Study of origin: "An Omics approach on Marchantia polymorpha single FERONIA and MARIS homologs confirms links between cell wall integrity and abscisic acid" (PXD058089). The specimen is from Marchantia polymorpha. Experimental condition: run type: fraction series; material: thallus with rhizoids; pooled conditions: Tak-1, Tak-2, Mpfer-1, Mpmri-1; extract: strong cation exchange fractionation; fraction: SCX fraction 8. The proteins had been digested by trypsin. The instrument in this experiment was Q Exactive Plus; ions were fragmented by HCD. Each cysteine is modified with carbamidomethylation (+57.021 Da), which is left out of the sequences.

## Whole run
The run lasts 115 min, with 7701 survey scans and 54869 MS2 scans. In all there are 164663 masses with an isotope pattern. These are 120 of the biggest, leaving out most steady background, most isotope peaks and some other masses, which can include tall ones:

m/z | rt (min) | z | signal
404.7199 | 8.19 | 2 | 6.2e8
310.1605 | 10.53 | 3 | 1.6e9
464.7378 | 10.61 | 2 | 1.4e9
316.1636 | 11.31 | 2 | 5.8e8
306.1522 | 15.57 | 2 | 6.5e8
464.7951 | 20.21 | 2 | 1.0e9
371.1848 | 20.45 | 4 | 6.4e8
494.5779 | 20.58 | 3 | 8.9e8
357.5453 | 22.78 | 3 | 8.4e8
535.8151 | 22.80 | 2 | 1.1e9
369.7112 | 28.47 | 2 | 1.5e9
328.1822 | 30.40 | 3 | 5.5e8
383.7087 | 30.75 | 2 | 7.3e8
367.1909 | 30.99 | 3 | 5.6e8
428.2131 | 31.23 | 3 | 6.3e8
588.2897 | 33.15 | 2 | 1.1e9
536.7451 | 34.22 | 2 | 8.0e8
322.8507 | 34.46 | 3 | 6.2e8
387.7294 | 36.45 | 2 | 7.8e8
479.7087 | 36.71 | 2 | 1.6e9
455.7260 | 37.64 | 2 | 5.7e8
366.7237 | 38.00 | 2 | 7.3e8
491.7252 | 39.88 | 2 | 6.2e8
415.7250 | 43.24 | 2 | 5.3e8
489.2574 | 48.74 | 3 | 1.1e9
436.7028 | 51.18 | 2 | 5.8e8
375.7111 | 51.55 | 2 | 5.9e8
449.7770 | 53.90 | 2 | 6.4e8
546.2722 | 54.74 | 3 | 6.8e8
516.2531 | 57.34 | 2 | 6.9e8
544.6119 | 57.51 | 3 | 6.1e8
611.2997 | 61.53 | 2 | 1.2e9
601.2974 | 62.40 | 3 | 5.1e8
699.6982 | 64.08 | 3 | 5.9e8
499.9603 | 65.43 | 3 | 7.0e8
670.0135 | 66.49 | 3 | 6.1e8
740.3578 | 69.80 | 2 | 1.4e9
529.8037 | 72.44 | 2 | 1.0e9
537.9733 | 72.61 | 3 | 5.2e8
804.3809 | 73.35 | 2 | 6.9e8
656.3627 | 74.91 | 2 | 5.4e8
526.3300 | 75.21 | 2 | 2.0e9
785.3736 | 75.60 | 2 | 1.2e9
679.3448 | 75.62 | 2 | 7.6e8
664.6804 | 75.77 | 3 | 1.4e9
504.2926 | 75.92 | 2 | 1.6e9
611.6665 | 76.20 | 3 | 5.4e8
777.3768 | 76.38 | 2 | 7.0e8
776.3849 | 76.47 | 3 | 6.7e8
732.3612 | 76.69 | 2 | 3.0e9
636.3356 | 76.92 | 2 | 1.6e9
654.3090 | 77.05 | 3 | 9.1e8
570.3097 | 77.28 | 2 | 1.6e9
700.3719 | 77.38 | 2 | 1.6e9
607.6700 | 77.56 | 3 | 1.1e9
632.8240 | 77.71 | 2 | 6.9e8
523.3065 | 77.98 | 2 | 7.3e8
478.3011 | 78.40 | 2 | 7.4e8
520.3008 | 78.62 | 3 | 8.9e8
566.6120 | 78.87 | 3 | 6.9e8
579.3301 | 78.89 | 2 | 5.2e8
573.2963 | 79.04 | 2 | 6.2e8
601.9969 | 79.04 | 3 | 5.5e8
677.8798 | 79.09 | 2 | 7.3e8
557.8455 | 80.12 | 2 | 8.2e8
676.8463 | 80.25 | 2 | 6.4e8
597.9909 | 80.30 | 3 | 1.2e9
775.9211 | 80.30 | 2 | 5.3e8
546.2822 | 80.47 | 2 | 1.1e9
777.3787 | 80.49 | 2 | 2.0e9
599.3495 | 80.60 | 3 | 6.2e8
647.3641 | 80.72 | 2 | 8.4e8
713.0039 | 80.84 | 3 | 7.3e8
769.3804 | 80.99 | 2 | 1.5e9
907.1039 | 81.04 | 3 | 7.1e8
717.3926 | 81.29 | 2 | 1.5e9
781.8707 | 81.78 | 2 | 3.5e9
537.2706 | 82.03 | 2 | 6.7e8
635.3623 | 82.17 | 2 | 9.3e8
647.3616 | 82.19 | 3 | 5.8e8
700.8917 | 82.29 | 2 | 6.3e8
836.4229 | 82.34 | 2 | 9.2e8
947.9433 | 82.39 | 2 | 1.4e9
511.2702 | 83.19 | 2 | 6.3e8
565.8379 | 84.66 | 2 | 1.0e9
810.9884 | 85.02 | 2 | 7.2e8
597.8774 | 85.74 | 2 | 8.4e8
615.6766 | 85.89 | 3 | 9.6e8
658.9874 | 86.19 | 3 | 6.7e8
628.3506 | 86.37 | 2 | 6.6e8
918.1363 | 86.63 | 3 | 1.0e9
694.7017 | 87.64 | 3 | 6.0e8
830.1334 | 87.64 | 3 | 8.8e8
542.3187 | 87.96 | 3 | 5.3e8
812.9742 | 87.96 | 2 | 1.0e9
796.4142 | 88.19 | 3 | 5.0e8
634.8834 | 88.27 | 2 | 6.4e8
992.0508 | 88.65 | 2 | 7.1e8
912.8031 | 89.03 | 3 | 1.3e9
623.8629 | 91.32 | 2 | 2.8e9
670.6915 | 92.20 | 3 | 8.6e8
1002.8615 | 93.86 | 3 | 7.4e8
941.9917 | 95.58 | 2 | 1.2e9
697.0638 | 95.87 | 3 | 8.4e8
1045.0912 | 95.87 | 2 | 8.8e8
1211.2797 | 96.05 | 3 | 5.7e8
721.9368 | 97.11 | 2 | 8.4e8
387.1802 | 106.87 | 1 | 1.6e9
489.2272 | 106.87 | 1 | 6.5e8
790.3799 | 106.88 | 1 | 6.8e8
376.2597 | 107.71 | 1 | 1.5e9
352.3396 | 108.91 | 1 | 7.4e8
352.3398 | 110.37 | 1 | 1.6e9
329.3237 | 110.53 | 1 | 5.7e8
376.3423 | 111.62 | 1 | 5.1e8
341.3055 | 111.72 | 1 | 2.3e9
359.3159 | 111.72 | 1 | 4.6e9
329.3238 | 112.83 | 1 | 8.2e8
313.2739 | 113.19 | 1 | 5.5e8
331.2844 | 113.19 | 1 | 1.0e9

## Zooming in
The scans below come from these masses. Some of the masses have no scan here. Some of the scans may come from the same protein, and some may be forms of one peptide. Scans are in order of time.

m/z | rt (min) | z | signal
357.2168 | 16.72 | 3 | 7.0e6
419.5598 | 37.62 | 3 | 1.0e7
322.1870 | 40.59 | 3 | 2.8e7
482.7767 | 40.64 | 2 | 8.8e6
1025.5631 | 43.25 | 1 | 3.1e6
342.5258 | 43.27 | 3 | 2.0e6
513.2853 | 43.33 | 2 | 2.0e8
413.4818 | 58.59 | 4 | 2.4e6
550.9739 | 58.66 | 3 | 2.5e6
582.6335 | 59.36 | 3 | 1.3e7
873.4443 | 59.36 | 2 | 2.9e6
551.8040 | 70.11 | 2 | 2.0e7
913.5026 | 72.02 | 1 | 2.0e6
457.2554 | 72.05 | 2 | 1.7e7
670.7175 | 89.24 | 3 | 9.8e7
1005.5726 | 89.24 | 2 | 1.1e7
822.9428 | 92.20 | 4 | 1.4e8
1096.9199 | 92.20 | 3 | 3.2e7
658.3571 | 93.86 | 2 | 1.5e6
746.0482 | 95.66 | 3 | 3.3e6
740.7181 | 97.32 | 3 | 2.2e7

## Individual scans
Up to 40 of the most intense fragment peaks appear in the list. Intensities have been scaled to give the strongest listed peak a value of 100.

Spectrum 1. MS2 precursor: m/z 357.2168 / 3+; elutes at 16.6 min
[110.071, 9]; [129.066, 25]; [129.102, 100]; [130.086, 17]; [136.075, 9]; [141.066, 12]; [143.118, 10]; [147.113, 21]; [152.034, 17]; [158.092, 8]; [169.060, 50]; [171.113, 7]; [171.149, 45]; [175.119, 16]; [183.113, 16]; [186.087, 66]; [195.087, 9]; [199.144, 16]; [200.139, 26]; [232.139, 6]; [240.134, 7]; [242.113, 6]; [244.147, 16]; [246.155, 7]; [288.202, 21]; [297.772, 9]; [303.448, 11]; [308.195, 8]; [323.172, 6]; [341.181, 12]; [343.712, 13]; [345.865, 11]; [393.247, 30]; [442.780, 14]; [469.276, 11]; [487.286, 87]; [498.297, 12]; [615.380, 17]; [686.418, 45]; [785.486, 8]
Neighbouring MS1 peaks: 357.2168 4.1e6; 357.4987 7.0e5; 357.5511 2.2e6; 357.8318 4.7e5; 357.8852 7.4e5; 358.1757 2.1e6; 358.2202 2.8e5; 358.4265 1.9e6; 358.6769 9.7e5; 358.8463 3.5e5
Matched peaks: y1 = 147.11, y5 = 487.29, y5²⁺ = 244.15, y6 = 615.38, y6²⁺ = 308.20, y7 = 686.42, y7²⁺ = 343.71, y8 = 785.49, y8²⁺ = 393.25, y9²⁺ = 442.78, b2 = 186.09, y1-H2O = 129.10, y1-NH3 = 130.09, y5-H2O = 469.28, y10-NH3²⁺ = 498.30, b2-NH3 = 169.06, a2 = 158.09, int. VA-CO = 143.12, int. VA = 171.11, int. VV-CO = 171.15, int. VV = 199.14, int. AK = 200.14, int. PGS = 242.11, int. PGSV = 341.18
First choice: GQVVAKPGSVK
Probability correct: 99%
Alternative assignments: none close
Source protein: Elongation factor Tu (Mp_1g14750, A0AAF6AQ83)

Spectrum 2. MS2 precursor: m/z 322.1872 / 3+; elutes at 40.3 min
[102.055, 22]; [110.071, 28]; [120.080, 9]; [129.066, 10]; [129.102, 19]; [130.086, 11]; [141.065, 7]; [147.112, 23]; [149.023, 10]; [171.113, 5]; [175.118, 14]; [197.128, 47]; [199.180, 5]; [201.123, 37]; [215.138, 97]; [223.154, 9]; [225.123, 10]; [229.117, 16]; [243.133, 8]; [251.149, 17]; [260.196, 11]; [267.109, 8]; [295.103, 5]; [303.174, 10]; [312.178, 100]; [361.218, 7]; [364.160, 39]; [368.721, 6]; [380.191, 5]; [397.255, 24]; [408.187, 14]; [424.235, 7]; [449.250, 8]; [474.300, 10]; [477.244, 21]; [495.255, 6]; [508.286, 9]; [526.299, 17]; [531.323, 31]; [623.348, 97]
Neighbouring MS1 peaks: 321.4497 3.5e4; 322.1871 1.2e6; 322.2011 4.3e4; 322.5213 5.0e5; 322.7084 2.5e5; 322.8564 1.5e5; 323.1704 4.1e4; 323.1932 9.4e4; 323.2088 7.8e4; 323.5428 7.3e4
Matched peaks: y1 = 147.11, y2 = 260.20, y3 = 397.26, y4 = 526.30, y5 = 623.35, y5²⁺ = 312.18, y6²⁺ = 368.72, b2 = 229.12, y1-H2O = 129.10, y1-NH3 = 130.09, y4-H2O = 508.29, y5-H2O²⁺ = 303.17, y7-H2O²⁺ = 424.24, a2 = 201.12, int. EL-CO = 215.14, int. HI-CO = 223.15, int. EL-H2O = 225.12, int. EL = 243.13, int. HI = 251.15, int. EH = 267.11, int. PEH = 364.16, int. EHI = 380.19, int. LPEH = 477.24, imm E = 102.06, imm H = 110.07
First choice: VELPEHIK
Probability correct: 99%
Alternative assignments: none close
Source protein: Elongation factor Tu (Mp_1g14750, A0AAF6AQ83)

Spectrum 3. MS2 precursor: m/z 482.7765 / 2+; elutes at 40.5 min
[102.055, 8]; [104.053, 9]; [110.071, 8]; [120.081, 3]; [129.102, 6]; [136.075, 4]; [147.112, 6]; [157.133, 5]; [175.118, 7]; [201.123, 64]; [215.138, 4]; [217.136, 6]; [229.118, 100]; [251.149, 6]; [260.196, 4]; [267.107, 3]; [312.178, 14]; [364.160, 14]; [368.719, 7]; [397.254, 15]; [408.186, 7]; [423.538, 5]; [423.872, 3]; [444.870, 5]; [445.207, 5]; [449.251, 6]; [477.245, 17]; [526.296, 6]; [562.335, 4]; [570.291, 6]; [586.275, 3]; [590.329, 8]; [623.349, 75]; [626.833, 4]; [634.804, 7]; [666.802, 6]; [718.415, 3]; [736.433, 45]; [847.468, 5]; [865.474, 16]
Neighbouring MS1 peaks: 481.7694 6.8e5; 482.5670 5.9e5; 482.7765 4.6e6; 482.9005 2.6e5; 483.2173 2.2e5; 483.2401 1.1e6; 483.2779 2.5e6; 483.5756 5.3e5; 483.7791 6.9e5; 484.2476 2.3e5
Same neutral mass as scan 2, in a different charge state and at about the same time. Recurring here: scan 2's b2, y1, y2, y3, y4, y5, y5²⁺ and y6²⁺.
Matched peaks: y1 = 147.11, y2 = 260.20, y3 = 397.25, y4 = 526.30, y5 = 623.35, y5²⁺ = 312.18, y6 = 736.43, y6²⁺ = 368.72, y7 = 865.47, b2 = 229.12, y1-H2O = 129.10, y6-H2O = 718.42, y7-H2O = 847.47, a2 = 201.12, int. HI = 251.15, int. EH = 267.11, int. PEH = 364.16, int. LPEH = 477.25, imm E = 102.06, imm H = 110.07
First choice: VELPEHIK
Probability correct: 99%
Alternative assignments: none close
Source protein: Elongation factor Tu (Mp_1g14750, A0AAF6AQ83)

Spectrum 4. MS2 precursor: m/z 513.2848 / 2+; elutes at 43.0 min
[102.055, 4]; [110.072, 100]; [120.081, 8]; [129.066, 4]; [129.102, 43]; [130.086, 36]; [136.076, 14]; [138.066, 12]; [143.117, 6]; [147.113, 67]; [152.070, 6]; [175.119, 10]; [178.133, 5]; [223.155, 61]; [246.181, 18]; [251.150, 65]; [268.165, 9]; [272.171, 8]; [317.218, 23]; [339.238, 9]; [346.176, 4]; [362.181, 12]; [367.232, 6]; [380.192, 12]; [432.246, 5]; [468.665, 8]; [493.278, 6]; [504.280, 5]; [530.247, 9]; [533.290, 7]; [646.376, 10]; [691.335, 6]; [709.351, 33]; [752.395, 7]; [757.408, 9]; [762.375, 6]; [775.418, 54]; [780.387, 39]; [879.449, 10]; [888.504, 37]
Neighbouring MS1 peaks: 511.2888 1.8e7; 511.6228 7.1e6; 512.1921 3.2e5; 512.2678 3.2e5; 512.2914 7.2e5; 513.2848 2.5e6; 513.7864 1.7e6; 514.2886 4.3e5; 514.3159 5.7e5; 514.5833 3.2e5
Matched peaks: y1 = 147.11, y2 = 246.18, y3 = 317.22, y4 = 432.25, y5 = 533.29, y6 = 646.38, y7 = 775.42, y8 = 888.50, b2 = 251.15, b3 = 380.19, b4 = 493.28, b6 = 709.35, b7 = 780.39, b8 = 879.45, y1-H2O = 129.10, y1-NH3 = 130.09, y7-H2O = 757.41, b3-H2O = 362.18, b6-H2O = 691.34, b6-H2O²⁺ = 346.18, b7-H2O = 762.38, a2 = 223.16, a7 = 752.40, precursor-H2O²⁺ = 504.28, imm E = 102.06, imm H = 110.07
First choice: HLELTDAVK
Probability correct: 99%
Alternative assignments: none close
Source protein: Sigma 54 modulation/S30EA ribosomal protein C-terminal domain-containing protein (AXG93_1513s1140, A0A176W9G9)

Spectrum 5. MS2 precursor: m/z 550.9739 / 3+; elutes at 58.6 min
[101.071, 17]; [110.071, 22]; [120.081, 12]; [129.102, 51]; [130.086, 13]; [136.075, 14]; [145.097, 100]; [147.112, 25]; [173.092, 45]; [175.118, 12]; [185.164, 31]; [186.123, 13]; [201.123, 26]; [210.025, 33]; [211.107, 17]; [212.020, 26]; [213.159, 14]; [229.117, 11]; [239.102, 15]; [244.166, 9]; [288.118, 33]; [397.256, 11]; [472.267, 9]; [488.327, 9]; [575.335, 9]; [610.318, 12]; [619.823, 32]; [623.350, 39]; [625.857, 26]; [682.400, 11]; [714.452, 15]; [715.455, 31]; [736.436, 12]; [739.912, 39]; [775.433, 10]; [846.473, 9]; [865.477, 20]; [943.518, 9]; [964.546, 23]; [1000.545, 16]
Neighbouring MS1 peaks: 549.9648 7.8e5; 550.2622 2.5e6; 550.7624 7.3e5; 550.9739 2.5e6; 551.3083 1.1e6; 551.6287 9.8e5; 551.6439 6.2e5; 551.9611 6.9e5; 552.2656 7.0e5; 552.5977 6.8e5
Compared with scan 2, this peptide measures about 686.36 Da heavier. The peaks in common include scan 2's y1, y3 and y5.
Matched peaks: y1 = 147.11, y3 = 397.26, y5 = 623.35, y6 = 736.44, y7 = 865.48, y8 = 964.55, y10²⁺ = 575.34, y11²⁺ = 625.86, y12²⁺ = 682.40, y13²⁺ = 739.91, y14²⁺ = 775.43, b2 = 173.09, b3 = 288.12, y1-H2O = 129.10, y1-NH3 = 130.09, a2 = 145.10, int. GK = 186.12, int. DI-CO = 201.12, int. DI = 229.12, imm H = 110.07
First choice: TADITGKVELPEHIK
Probability correct: 99%
Alternative assignments: none close
Source protein: Elongation factor Tu (Mp_1g14750, A0AAF6AQ83)

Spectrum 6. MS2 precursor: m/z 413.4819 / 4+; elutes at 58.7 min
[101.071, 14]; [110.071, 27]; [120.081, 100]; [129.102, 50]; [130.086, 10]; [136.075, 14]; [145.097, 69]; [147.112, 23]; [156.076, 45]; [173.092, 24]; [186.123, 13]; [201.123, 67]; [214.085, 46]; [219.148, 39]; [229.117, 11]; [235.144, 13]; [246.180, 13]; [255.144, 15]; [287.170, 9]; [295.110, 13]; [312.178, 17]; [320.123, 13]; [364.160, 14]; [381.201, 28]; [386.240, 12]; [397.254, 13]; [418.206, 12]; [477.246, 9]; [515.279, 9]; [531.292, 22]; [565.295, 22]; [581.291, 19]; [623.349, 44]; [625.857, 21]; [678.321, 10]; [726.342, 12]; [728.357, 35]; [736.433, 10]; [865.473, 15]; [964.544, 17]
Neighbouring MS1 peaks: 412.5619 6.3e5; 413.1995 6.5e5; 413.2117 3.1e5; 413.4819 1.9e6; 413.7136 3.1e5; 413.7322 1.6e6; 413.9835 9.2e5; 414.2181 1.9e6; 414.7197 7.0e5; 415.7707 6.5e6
The same neutral mass as scan 5, at another charge and at about the same time. The peaks in common include that scan's b2, y1, y3, y5, y6, y7, y8 and y11²⁺.
Matched peaks: y1 = 147.11, y3 = 397.25, y5 = 623.35, y5²⁺ = 312.18, y6 = 736.43, y7 = 865.47, y8 = 964.54, y11²⁺ = 625.86, b2 = 173.09, y1-H2O = 129.10, y1-NH3 = 130.09, a2 = 145.10, int. TGK = 287.17, int. PEH = 364.16, int. TGKV = 386.24, int. LPEH = 477.25, imm H = 110.07
First choice: TADITGKVELPEHIK
Probability correct: 99%
Alternative assignments: none close
Source protein: Elongation factor Tu (Mp_1g14750, A0AAF6AQ83)

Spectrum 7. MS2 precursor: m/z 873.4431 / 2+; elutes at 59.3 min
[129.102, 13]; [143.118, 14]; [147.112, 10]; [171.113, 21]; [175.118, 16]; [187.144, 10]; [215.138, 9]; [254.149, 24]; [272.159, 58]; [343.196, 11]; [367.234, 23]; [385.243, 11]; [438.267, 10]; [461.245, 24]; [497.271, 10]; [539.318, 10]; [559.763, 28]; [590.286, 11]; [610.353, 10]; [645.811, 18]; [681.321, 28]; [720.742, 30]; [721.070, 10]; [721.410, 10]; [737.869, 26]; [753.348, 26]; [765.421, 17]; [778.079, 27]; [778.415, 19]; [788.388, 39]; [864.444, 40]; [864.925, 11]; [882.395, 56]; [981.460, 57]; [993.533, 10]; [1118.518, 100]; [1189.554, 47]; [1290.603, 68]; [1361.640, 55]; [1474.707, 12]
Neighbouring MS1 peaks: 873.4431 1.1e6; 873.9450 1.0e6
Matched peaks: y1 = 175.12, y4 = 461.25, y5 = 590.29, y6 = 753.35, y7 = 882.40, y8 = 981.46, y9 = 1118.52, y9²⁺ = 559.76, y10 = 1189.55, y11 = 1290.60, y11²⁺ = 645.81, y12 = 1361.64, y12²⁺ = 681.32, y13²⁺ = 737.87, y14²⁺ = 788.39, b2 = 171.11, b3 = 272.16, b4 = 385.24, b8 = 765.42, b10 = 993.53, b10²⁺ = 497.27, b3-H2O = 254.15, b4-H2O = 367.23, b5-H2O = 438.27, b6-H2O = 539.32, b7-H2O = 610.35, a2 = 143.12, precursor-H2O²⁺ = 864.44, precursor-NH3²⁺ = 864.93, int. IT-CO = 187.14, int. IT = 215.14
First choice: GITIATAHVEYETANR
Probability correct: 99%
Alternative assignments: none close
Source protein: Elongation factor Tu (Mp_1g14750, A0AAF6AQ83)

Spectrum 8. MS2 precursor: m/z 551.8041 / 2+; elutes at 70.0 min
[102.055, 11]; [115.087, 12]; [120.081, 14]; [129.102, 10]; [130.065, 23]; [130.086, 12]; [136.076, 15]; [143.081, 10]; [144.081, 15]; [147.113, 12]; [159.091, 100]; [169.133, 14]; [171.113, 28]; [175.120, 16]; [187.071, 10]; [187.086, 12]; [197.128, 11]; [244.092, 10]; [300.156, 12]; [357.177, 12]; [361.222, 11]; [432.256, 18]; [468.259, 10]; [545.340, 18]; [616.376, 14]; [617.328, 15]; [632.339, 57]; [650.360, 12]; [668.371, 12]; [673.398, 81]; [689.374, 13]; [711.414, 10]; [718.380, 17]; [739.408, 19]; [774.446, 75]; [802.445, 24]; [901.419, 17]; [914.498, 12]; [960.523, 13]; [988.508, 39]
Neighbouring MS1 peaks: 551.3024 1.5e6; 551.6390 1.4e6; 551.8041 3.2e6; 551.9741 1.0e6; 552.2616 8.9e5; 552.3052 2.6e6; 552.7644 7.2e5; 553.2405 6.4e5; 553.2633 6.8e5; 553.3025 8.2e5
Matched peaks: y1 = 175.12, y3 = 361.22, y4 = 432.26, y5 = 545.34, y6 = 616.38, y7 = 673.40, y8 = 774.45, y9 = 960.52, b2 = 143.08, a2 = 115.09, imm W = 159.09
First choice: AAWTGALASVR
Probability correct: 99%
Alternative assignments: none close
Source protein: Sigma 54 modulation/S30EA ribosomal protein C-terminal domain-containing protein (AXG93_1513s1140, A0A176W9G9)

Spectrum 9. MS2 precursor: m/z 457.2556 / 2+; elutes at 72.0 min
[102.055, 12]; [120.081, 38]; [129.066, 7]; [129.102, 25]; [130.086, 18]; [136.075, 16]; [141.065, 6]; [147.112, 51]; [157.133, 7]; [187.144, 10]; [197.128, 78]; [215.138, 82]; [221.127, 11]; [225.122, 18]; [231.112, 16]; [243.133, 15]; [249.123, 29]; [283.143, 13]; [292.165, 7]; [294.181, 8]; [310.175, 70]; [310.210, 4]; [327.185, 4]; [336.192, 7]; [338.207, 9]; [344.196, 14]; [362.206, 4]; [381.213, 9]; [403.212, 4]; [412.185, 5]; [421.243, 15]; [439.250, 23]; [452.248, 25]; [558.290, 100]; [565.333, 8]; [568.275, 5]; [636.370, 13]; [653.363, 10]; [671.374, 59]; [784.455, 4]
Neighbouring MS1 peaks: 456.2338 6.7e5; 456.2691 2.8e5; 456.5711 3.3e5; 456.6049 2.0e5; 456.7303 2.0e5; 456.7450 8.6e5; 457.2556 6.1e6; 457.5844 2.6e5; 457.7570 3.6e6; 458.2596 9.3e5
Matched peaks: y1 = 147.11, y2 = 310.18, y4 = 558.29, y5 = 671.37, y5²⁺ = 336.19, y6 = 784.46, b2 = 243.13, y1-H2O = 129.10, y1-NH3 = 130.09, y2-H2O = 292.17, y5-H2O = 653.36, y5-H2O²⁺ = 327.19, b2-H2O = 225.12, b3-H2O = 338.21, b4-H2O = 439.25, a1 = 102.06, a2 = 215.14, int. TF-CO = 221.13, int. TF-H2O = 231.11, int. TF = 249.12, int. LTF-H2O = 344.20, int. LTF = 362.21, int. TFY = 412.19, imm F = 120.08, imm Y = 136.08
First choice: ELLTFYK
Probability correct: 90%
Alternative assignments: none close
Source protein: Elongation factor Tu (Mp_1g14750, A0AAF6AQ83)

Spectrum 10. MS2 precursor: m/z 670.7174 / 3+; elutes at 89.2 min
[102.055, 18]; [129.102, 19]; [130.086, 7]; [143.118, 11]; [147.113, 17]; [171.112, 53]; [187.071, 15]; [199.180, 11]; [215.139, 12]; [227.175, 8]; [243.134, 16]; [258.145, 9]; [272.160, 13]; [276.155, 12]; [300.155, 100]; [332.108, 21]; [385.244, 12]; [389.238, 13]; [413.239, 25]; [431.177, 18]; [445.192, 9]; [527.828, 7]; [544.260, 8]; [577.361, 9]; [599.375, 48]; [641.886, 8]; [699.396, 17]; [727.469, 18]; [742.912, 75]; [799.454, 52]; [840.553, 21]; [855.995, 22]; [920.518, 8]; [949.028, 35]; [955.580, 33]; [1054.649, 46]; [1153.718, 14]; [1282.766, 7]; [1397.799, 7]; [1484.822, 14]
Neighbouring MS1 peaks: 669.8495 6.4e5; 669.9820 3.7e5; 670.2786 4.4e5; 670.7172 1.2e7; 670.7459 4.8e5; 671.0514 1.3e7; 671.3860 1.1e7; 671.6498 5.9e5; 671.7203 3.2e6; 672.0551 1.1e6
Matched peaks: y1 = 147.11, y2 = 276.16, y3 = 389.24, y5 = 599.38, y6 = 727.47, y7 = 840.55, y8 = 955.58, y9 = 1054.65, y9²⁺ = 527.83, y10 = 1153.72, y10²⁺ = 577.36, y11 = 1282.77, y11²⁺ = 641.89, y12²⁺ = 699.40, y13 = 1484.82, y13²⁺ = 742.91, y14²⁺ = 799.45, y15²⁺ = 856.00, y16²⁺ = 920.52, y17²⁺ = 949.03, b2 = 171.11, b3 = 300.16, b4 = 413.24, y1-H2O = 129.10, y1-NH3 = 130.09, y2-H2O = 258.15, a2 = 143.12, a3 = 272.16, a4 = 385.24, int. GE = 187.07, int. LL-CO = 199.18, int. EL-CO = 215.14, int. LL = 227.18, int. EL = 243.13, int. SDE = 332.11, int. SDEV = 431.18, int. LSDE = 445.19, imm E = 102.06
First choice: IGELLSDEVVDLKPILEK
Probability correct: 99%
Alternative assignments: none close
Source protein: Sigma 54 modulation/S30EA ribosomal protein C-terminal domain-containing protein (AXG93_1513s1140, A0A176W9G9)

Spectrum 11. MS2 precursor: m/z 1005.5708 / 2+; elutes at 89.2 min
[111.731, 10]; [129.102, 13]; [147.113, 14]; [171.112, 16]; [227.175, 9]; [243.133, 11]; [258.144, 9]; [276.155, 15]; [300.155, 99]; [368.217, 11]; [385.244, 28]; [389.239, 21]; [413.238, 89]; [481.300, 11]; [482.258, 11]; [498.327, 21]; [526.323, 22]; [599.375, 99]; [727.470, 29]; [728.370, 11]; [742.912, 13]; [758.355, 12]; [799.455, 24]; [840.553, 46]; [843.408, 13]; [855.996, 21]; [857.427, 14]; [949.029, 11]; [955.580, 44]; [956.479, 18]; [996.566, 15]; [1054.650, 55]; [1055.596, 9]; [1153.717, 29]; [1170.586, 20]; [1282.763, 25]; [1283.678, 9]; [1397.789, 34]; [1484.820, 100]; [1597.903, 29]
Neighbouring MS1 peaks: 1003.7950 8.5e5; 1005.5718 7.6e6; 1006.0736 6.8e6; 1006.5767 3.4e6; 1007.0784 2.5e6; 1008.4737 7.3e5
Same neutral mass as scan 10, in a different charge state and at about the same time. The peaks in common include that scan's y9, y10, y11, y13, y13²⁺, y14²⁺, y15²⁺ and y17²⁺.
Matched peaks: y1 = 147.11, y2 = 276.16, y3 = 389.24, y5 = 599.38, y6 = 727.47, y7 = 840.55, y8 = 955.58, y9 = 1054.65, y10 = 1153.72, y11 = 1282.76, y12 = 1397.79, y13 = 1484.82, y13²⁺ = 742.91, y14 = 1597.90, y14²⁺ = 799.46, y15²⁺ = 856.00, y17²⁺ = 949.03, b2 = 171.11, b3 = 300.16, b4 = 413.24, b5 = 526.32, b8 = 857.43, b11 = 1170.59, b12 = 1283.68, y1-H2O = 129.10, y2-H2O = 258.14, a4 = 385.24, a5 = 498.33, precursor-H2O²⁺ = 996.57, int. LL = 227.18, int. EL = 243.13
First choice: IGELLSDEVVDLKPILEK
Probability correct: 99%
Alternative assignments: none close
Source protein: Sigma 54 modulation/S30EA ribosomal protein C-terminal domain-containing protein (AXG93_1513s1140, A0A176W9G9)

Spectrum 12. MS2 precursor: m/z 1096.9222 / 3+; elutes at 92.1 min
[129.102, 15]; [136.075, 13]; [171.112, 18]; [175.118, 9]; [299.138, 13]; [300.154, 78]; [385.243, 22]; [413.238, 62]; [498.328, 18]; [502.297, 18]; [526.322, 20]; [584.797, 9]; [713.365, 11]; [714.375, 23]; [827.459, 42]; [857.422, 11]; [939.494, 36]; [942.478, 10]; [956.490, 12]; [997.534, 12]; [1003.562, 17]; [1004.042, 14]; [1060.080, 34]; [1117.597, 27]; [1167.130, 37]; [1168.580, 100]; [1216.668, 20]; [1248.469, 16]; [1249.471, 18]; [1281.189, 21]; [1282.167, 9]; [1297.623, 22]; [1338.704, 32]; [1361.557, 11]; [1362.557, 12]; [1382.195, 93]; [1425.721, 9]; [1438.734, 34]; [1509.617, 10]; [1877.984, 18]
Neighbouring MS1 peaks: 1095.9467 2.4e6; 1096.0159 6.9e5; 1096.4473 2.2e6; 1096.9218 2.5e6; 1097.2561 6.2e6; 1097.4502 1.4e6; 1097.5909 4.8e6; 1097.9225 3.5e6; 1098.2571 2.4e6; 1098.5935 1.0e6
Against scan 10, the neutral mass is about 1278.61 Da heavier. Recurring here: that scan's b2, b3 and b4. Shifted by that mass, divided by the ion's charge: that scan's y1 to 1425.72 (y12 here), y5 to 1877.98 (y16 here), y9²⁺ to 1167.13 (y20²⁺ here), y10²⁺ to 1216.67 (y21²⁺ here), y11²⁺ to 1281.19 (y22²⁺ here).
Matched peaks: y1 = 175.12, y4 = 502.30, y6 = 714.38, y7 = 827.46, y8 = 942.48, y10 = 1168.58, y10²⁺ = 584.80, y11 = 1297.62, y12 = 1425.72, y12²⁺ = 713.37, y16 = 1877.98, y16²⁺ = 939.49, y18²⁺ = 1060.08, y19²⁺ = 1117.60, y20²⁺ = 1167.13, y21²⁺ = 1216.67, y22²⁺ = 1281.19, y23²⁺ = 1338.70, b2 = 171.11, b3 = 300.15, b4 = 413.24, b5 = 526.32, b8 = 857.42, b9 = 956.49, a4 = 385.24, a5 = 498.33
First choice: IGELLSDEVVDLKPILEKEPEDLPDEVVR
Probability correct: 99%
Alternative assignments: none close
Source protein: Sigma 54 modulation/S30EA ribosomal protein C-terminal domain-containing protein (AXG93_1513s1140, A0A176W9G9)

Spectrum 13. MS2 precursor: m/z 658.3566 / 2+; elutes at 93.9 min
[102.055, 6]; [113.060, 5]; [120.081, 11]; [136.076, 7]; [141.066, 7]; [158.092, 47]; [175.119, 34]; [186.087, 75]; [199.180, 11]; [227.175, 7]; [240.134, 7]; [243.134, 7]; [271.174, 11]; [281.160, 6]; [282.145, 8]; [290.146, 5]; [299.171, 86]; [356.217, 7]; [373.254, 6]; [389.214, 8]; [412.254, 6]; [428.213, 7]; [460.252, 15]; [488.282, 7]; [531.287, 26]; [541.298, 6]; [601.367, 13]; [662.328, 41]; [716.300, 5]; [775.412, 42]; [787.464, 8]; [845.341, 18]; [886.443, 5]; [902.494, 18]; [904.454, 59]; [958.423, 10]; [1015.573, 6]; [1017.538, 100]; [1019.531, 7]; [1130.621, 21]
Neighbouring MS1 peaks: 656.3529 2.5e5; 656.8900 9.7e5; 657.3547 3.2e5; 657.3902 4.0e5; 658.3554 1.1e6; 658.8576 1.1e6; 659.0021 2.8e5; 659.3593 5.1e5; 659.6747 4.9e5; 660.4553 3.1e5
Matched peaks: y1 = 175.12, y2 = 290.15, y3 = 389.21, y4 = 460.25, y5 = 531.29, y6 = 662.33, y7 = 775.41, y8 = 904.45, y9 = 1017.54, y10 = 1130.62, b2 = 186.09, b3 = 299.17, b4 = 412.25, b5 = 541.30, y8-H2O = 886.44, b3-H2O = 281.16, b3-NH3 = 282.15, a2 = 158.09, a3 = 271.17, int. IL-CO = 199.18, int. IL = 227.18, int. LE = 243.13, int. ILE = 356.22, imm E = 102.06
First choice: NAILELMAAVDR
Probability correct: 99%
Alternative assignments: none close
Source protein: Elongation factor Tu (Mp_1g14750, A0AAF6AQ83)

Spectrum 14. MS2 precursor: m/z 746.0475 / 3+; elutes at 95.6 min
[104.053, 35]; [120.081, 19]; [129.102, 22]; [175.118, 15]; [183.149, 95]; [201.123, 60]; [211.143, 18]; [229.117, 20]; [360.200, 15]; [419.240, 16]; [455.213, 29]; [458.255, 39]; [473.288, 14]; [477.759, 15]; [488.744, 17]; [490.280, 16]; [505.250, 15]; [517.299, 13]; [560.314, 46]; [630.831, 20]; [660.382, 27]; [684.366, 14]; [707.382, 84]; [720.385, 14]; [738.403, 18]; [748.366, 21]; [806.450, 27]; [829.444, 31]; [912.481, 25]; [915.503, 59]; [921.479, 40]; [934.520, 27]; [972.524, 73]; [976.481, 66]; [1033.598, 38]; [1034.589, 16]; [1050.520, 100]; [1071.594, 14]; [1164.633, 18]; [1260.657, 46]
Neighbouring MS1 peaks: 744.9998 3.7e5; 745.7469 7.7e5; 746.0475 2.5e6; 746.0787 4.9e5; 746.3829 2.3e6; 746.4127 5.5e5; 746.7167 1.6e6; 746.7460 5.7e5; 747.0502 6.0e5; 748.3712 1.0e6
Matched peaks: y1 = 175.12, y3 = 360.20, y4 = 473.29, y5 = 560.31, y6 = 707.38, y7 = 806.45, y8 = 921.48, y9 = 1050.52, y11 = 1260.66, y11²⁺ = 630.83, b2 = 229.12, b7 = 829.44, b8 = 976.48, b8²⁺ = 488.74, b4-NH3 = 455.21, b8-CH4SO = 912.48, a2 = 201.12, int. PI-CO = 183.15, int. PI = 211.14, int. PFLM(+15.99) = 505.25, imm M = 104.05, imm F = 120.08
First choice: DLDKPFLM(+15.99)PIEDVFSIQGR
Probability correct: 99%
Alternative assignments: none close
Source protein: Elongation factor Tu (Mp_1g14750, A0AAF6AQ83)

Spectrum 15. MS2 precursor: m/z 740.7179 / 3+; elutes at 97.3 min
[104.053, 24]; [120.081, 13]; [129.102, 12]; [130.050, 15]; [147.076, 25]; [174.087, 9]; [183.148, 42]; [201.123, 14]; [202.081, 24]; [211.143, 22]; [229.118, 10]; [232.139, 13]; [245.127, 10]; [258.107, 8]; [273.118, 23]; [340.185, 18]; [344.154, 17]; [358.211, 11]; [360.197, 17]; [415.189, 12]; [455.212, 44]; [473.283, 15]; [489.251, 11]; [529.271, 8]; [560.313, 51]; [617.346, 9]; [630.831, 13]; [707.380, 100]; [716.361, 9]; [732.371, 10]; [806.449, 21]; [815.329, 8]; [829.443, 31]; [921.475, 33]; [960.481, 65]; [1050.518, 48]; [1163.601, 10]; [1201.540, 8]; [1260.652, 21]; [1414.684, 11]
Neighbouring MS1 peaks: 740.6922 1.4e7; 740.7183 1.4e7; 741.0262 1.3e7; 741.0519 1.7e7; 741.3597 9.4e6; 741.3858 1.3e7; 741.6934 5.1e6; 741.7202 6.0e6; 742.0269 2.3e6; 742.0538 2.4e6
Relative to scan 14, this peptide measures about 15.99 Da lighter. The peaks in common include that scan's y4, y5, y6, y7, y8, y9, y11 and y11²⁺. Shifted by that mass: scan 14's b8 to 960.48.
Matched peaks: y2 = 232.14, y3 = 360.20, y4 = 473.28, y5 = 560.31, y6 = 707.38, y7 = 806.45, y8 = 921.48, y9 = 1050.52, y10 = 1163.60, y11 = 1260.65, y11²⁺ = 630.83, b2 = 229.12, b6 = 716.36, b7 = 829.44, b8 = 960.48, b9²⁺ = 529.27, b12 = 1414.68, b4-NH3 = 455.21, a2 = 201.12, int. PI-CO = 183.15, int. PI = 211.14, int. PF = 245.13, int. PIE = 340.19, int. PFL = 358.21, int. PFLM = 489.25, imm M = 104.05, imm F = 120.08
First choice: DLDKPFLMPIEDVFSIQGR
Probability correct: 99%
Alternative assignments: none close
Source protein: Elongation factor Tu (Mp_1g14750, A0AAF6AQ83)

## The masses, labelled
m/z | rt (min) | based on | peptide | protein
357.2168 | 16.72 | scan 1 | GQVVAKPGSVK | Elongation factor Tu (A0AAF6AQ83)
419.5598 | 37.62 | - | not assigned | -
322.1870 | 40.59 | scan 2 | VELPEHIK | Elongation factor Tu (A0AAF6AQ83)
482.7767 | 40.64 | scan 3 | VELPEHIK | Elongation factor Tu (A0AAF6AQ83)
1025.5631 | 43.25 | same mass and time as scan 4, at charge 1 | HLELTDAVK | Sigma 54 modulation/S30EA ribosomal protein C-terminal domain-containing protein (A0A176W9G9)
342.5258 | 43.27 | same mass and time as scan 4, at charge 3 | HLELTDAVK | Sigma 54 modulation/S30EA ribosomal protein C-terminal domain-containing protein (A0A176W9G9)
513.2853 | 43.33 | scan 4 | HLELTDAVK | Sigma 54 modulation/S30EA ribosomal protein C-terminal domain-containing protein (A0A176W9G9)
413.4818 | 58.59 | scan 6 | TADITGKVELPEHIK | Elongation factor Tu (A0AAF6AQ83)
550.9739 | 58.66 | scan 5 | TADITGKVELPEHIK | Elongation factor Tu (A0AAF6AQ83)
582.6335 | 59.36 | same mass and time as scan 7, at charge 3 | GITIATAHVEYETANR | Elongation factor Tu (A0AAF6AQ83)
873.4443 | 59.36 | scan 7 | GITIATAHVEYETANR | Elongation factor Tu (A0AAF6AQ83)
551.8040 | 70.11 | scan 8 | AAWTGALASVR | Sigma 54 modulation/S30EA ribosomal protein C-terminal domain-containing protein (A0A176W9G9)
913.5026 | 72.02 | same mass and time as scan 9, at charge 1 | ELLTFYK | Elongation factor Tu (A0AAF6AQ83)
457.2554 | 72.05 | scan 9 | ELLTFYK | Elongation factor Tu (A0AAF6AQ83)
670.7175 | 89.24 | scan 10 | IGELLSDEVVDLKPILEK | Sigma 54 modulation/S30EA ribosomal protein C-terminal domain-containing protein (A0A176W9G9)
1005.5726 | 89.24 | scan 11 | IGELLSDEVVDLKPILEK | Sigma 54 modulation/S30EA ribosomal protein C-terminal domain-containing protein (A0A176W9G9)
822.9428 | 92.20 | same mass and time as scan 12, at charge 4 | IGELLSDEVVDLKPILEKEPEDLPDEVVR | Sigma 54 modulation/S30EA ribosomal protein C-terminal domain-containing protein (A0A176W9G9)
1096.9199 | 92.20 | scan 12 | IGELLSDEVVDLKPILEKEPEDLPDEVVR | Sigma 54 modulation/S30EA ribosomal protein C-terminal domain-containing protein (A0A176W9G9)
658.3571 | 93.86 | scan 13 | NAILELMAAVDR | Elongation factor Tu (A0AAF6AQ83)
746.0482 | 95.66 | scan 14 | DLDKPFLM(+15.99)PIEDVFSIQGR | Elongation factor Tu (A0AAF6AQ83)
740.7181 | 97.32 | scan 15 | DLDKPFLMPIEDVFSIQGR | Elongation factor Tu (A0AAF6AQ83)

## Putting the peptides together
- Scans 1, 2, 3, 5, 6, 7, 9, 13, 14 and 15: 7 peptides of Elongation factor Tu (Mp_1g14750, A0AAF6AQ83). These scans cover residues 117-132, 213-219, 246-257, 265-283, 351-361 and 396-410 of its 455 residues.
- Scans 4, 8, 10, 11 and 12: 4 peptides of Sigma 54 modulation/S30EA ribosomal protein C-terminal domain-containing protein (AXG93_1513s1140, A0A176W9G9). These scans cover residues 90-100, 107-115 and 214-242 of its 311 residues.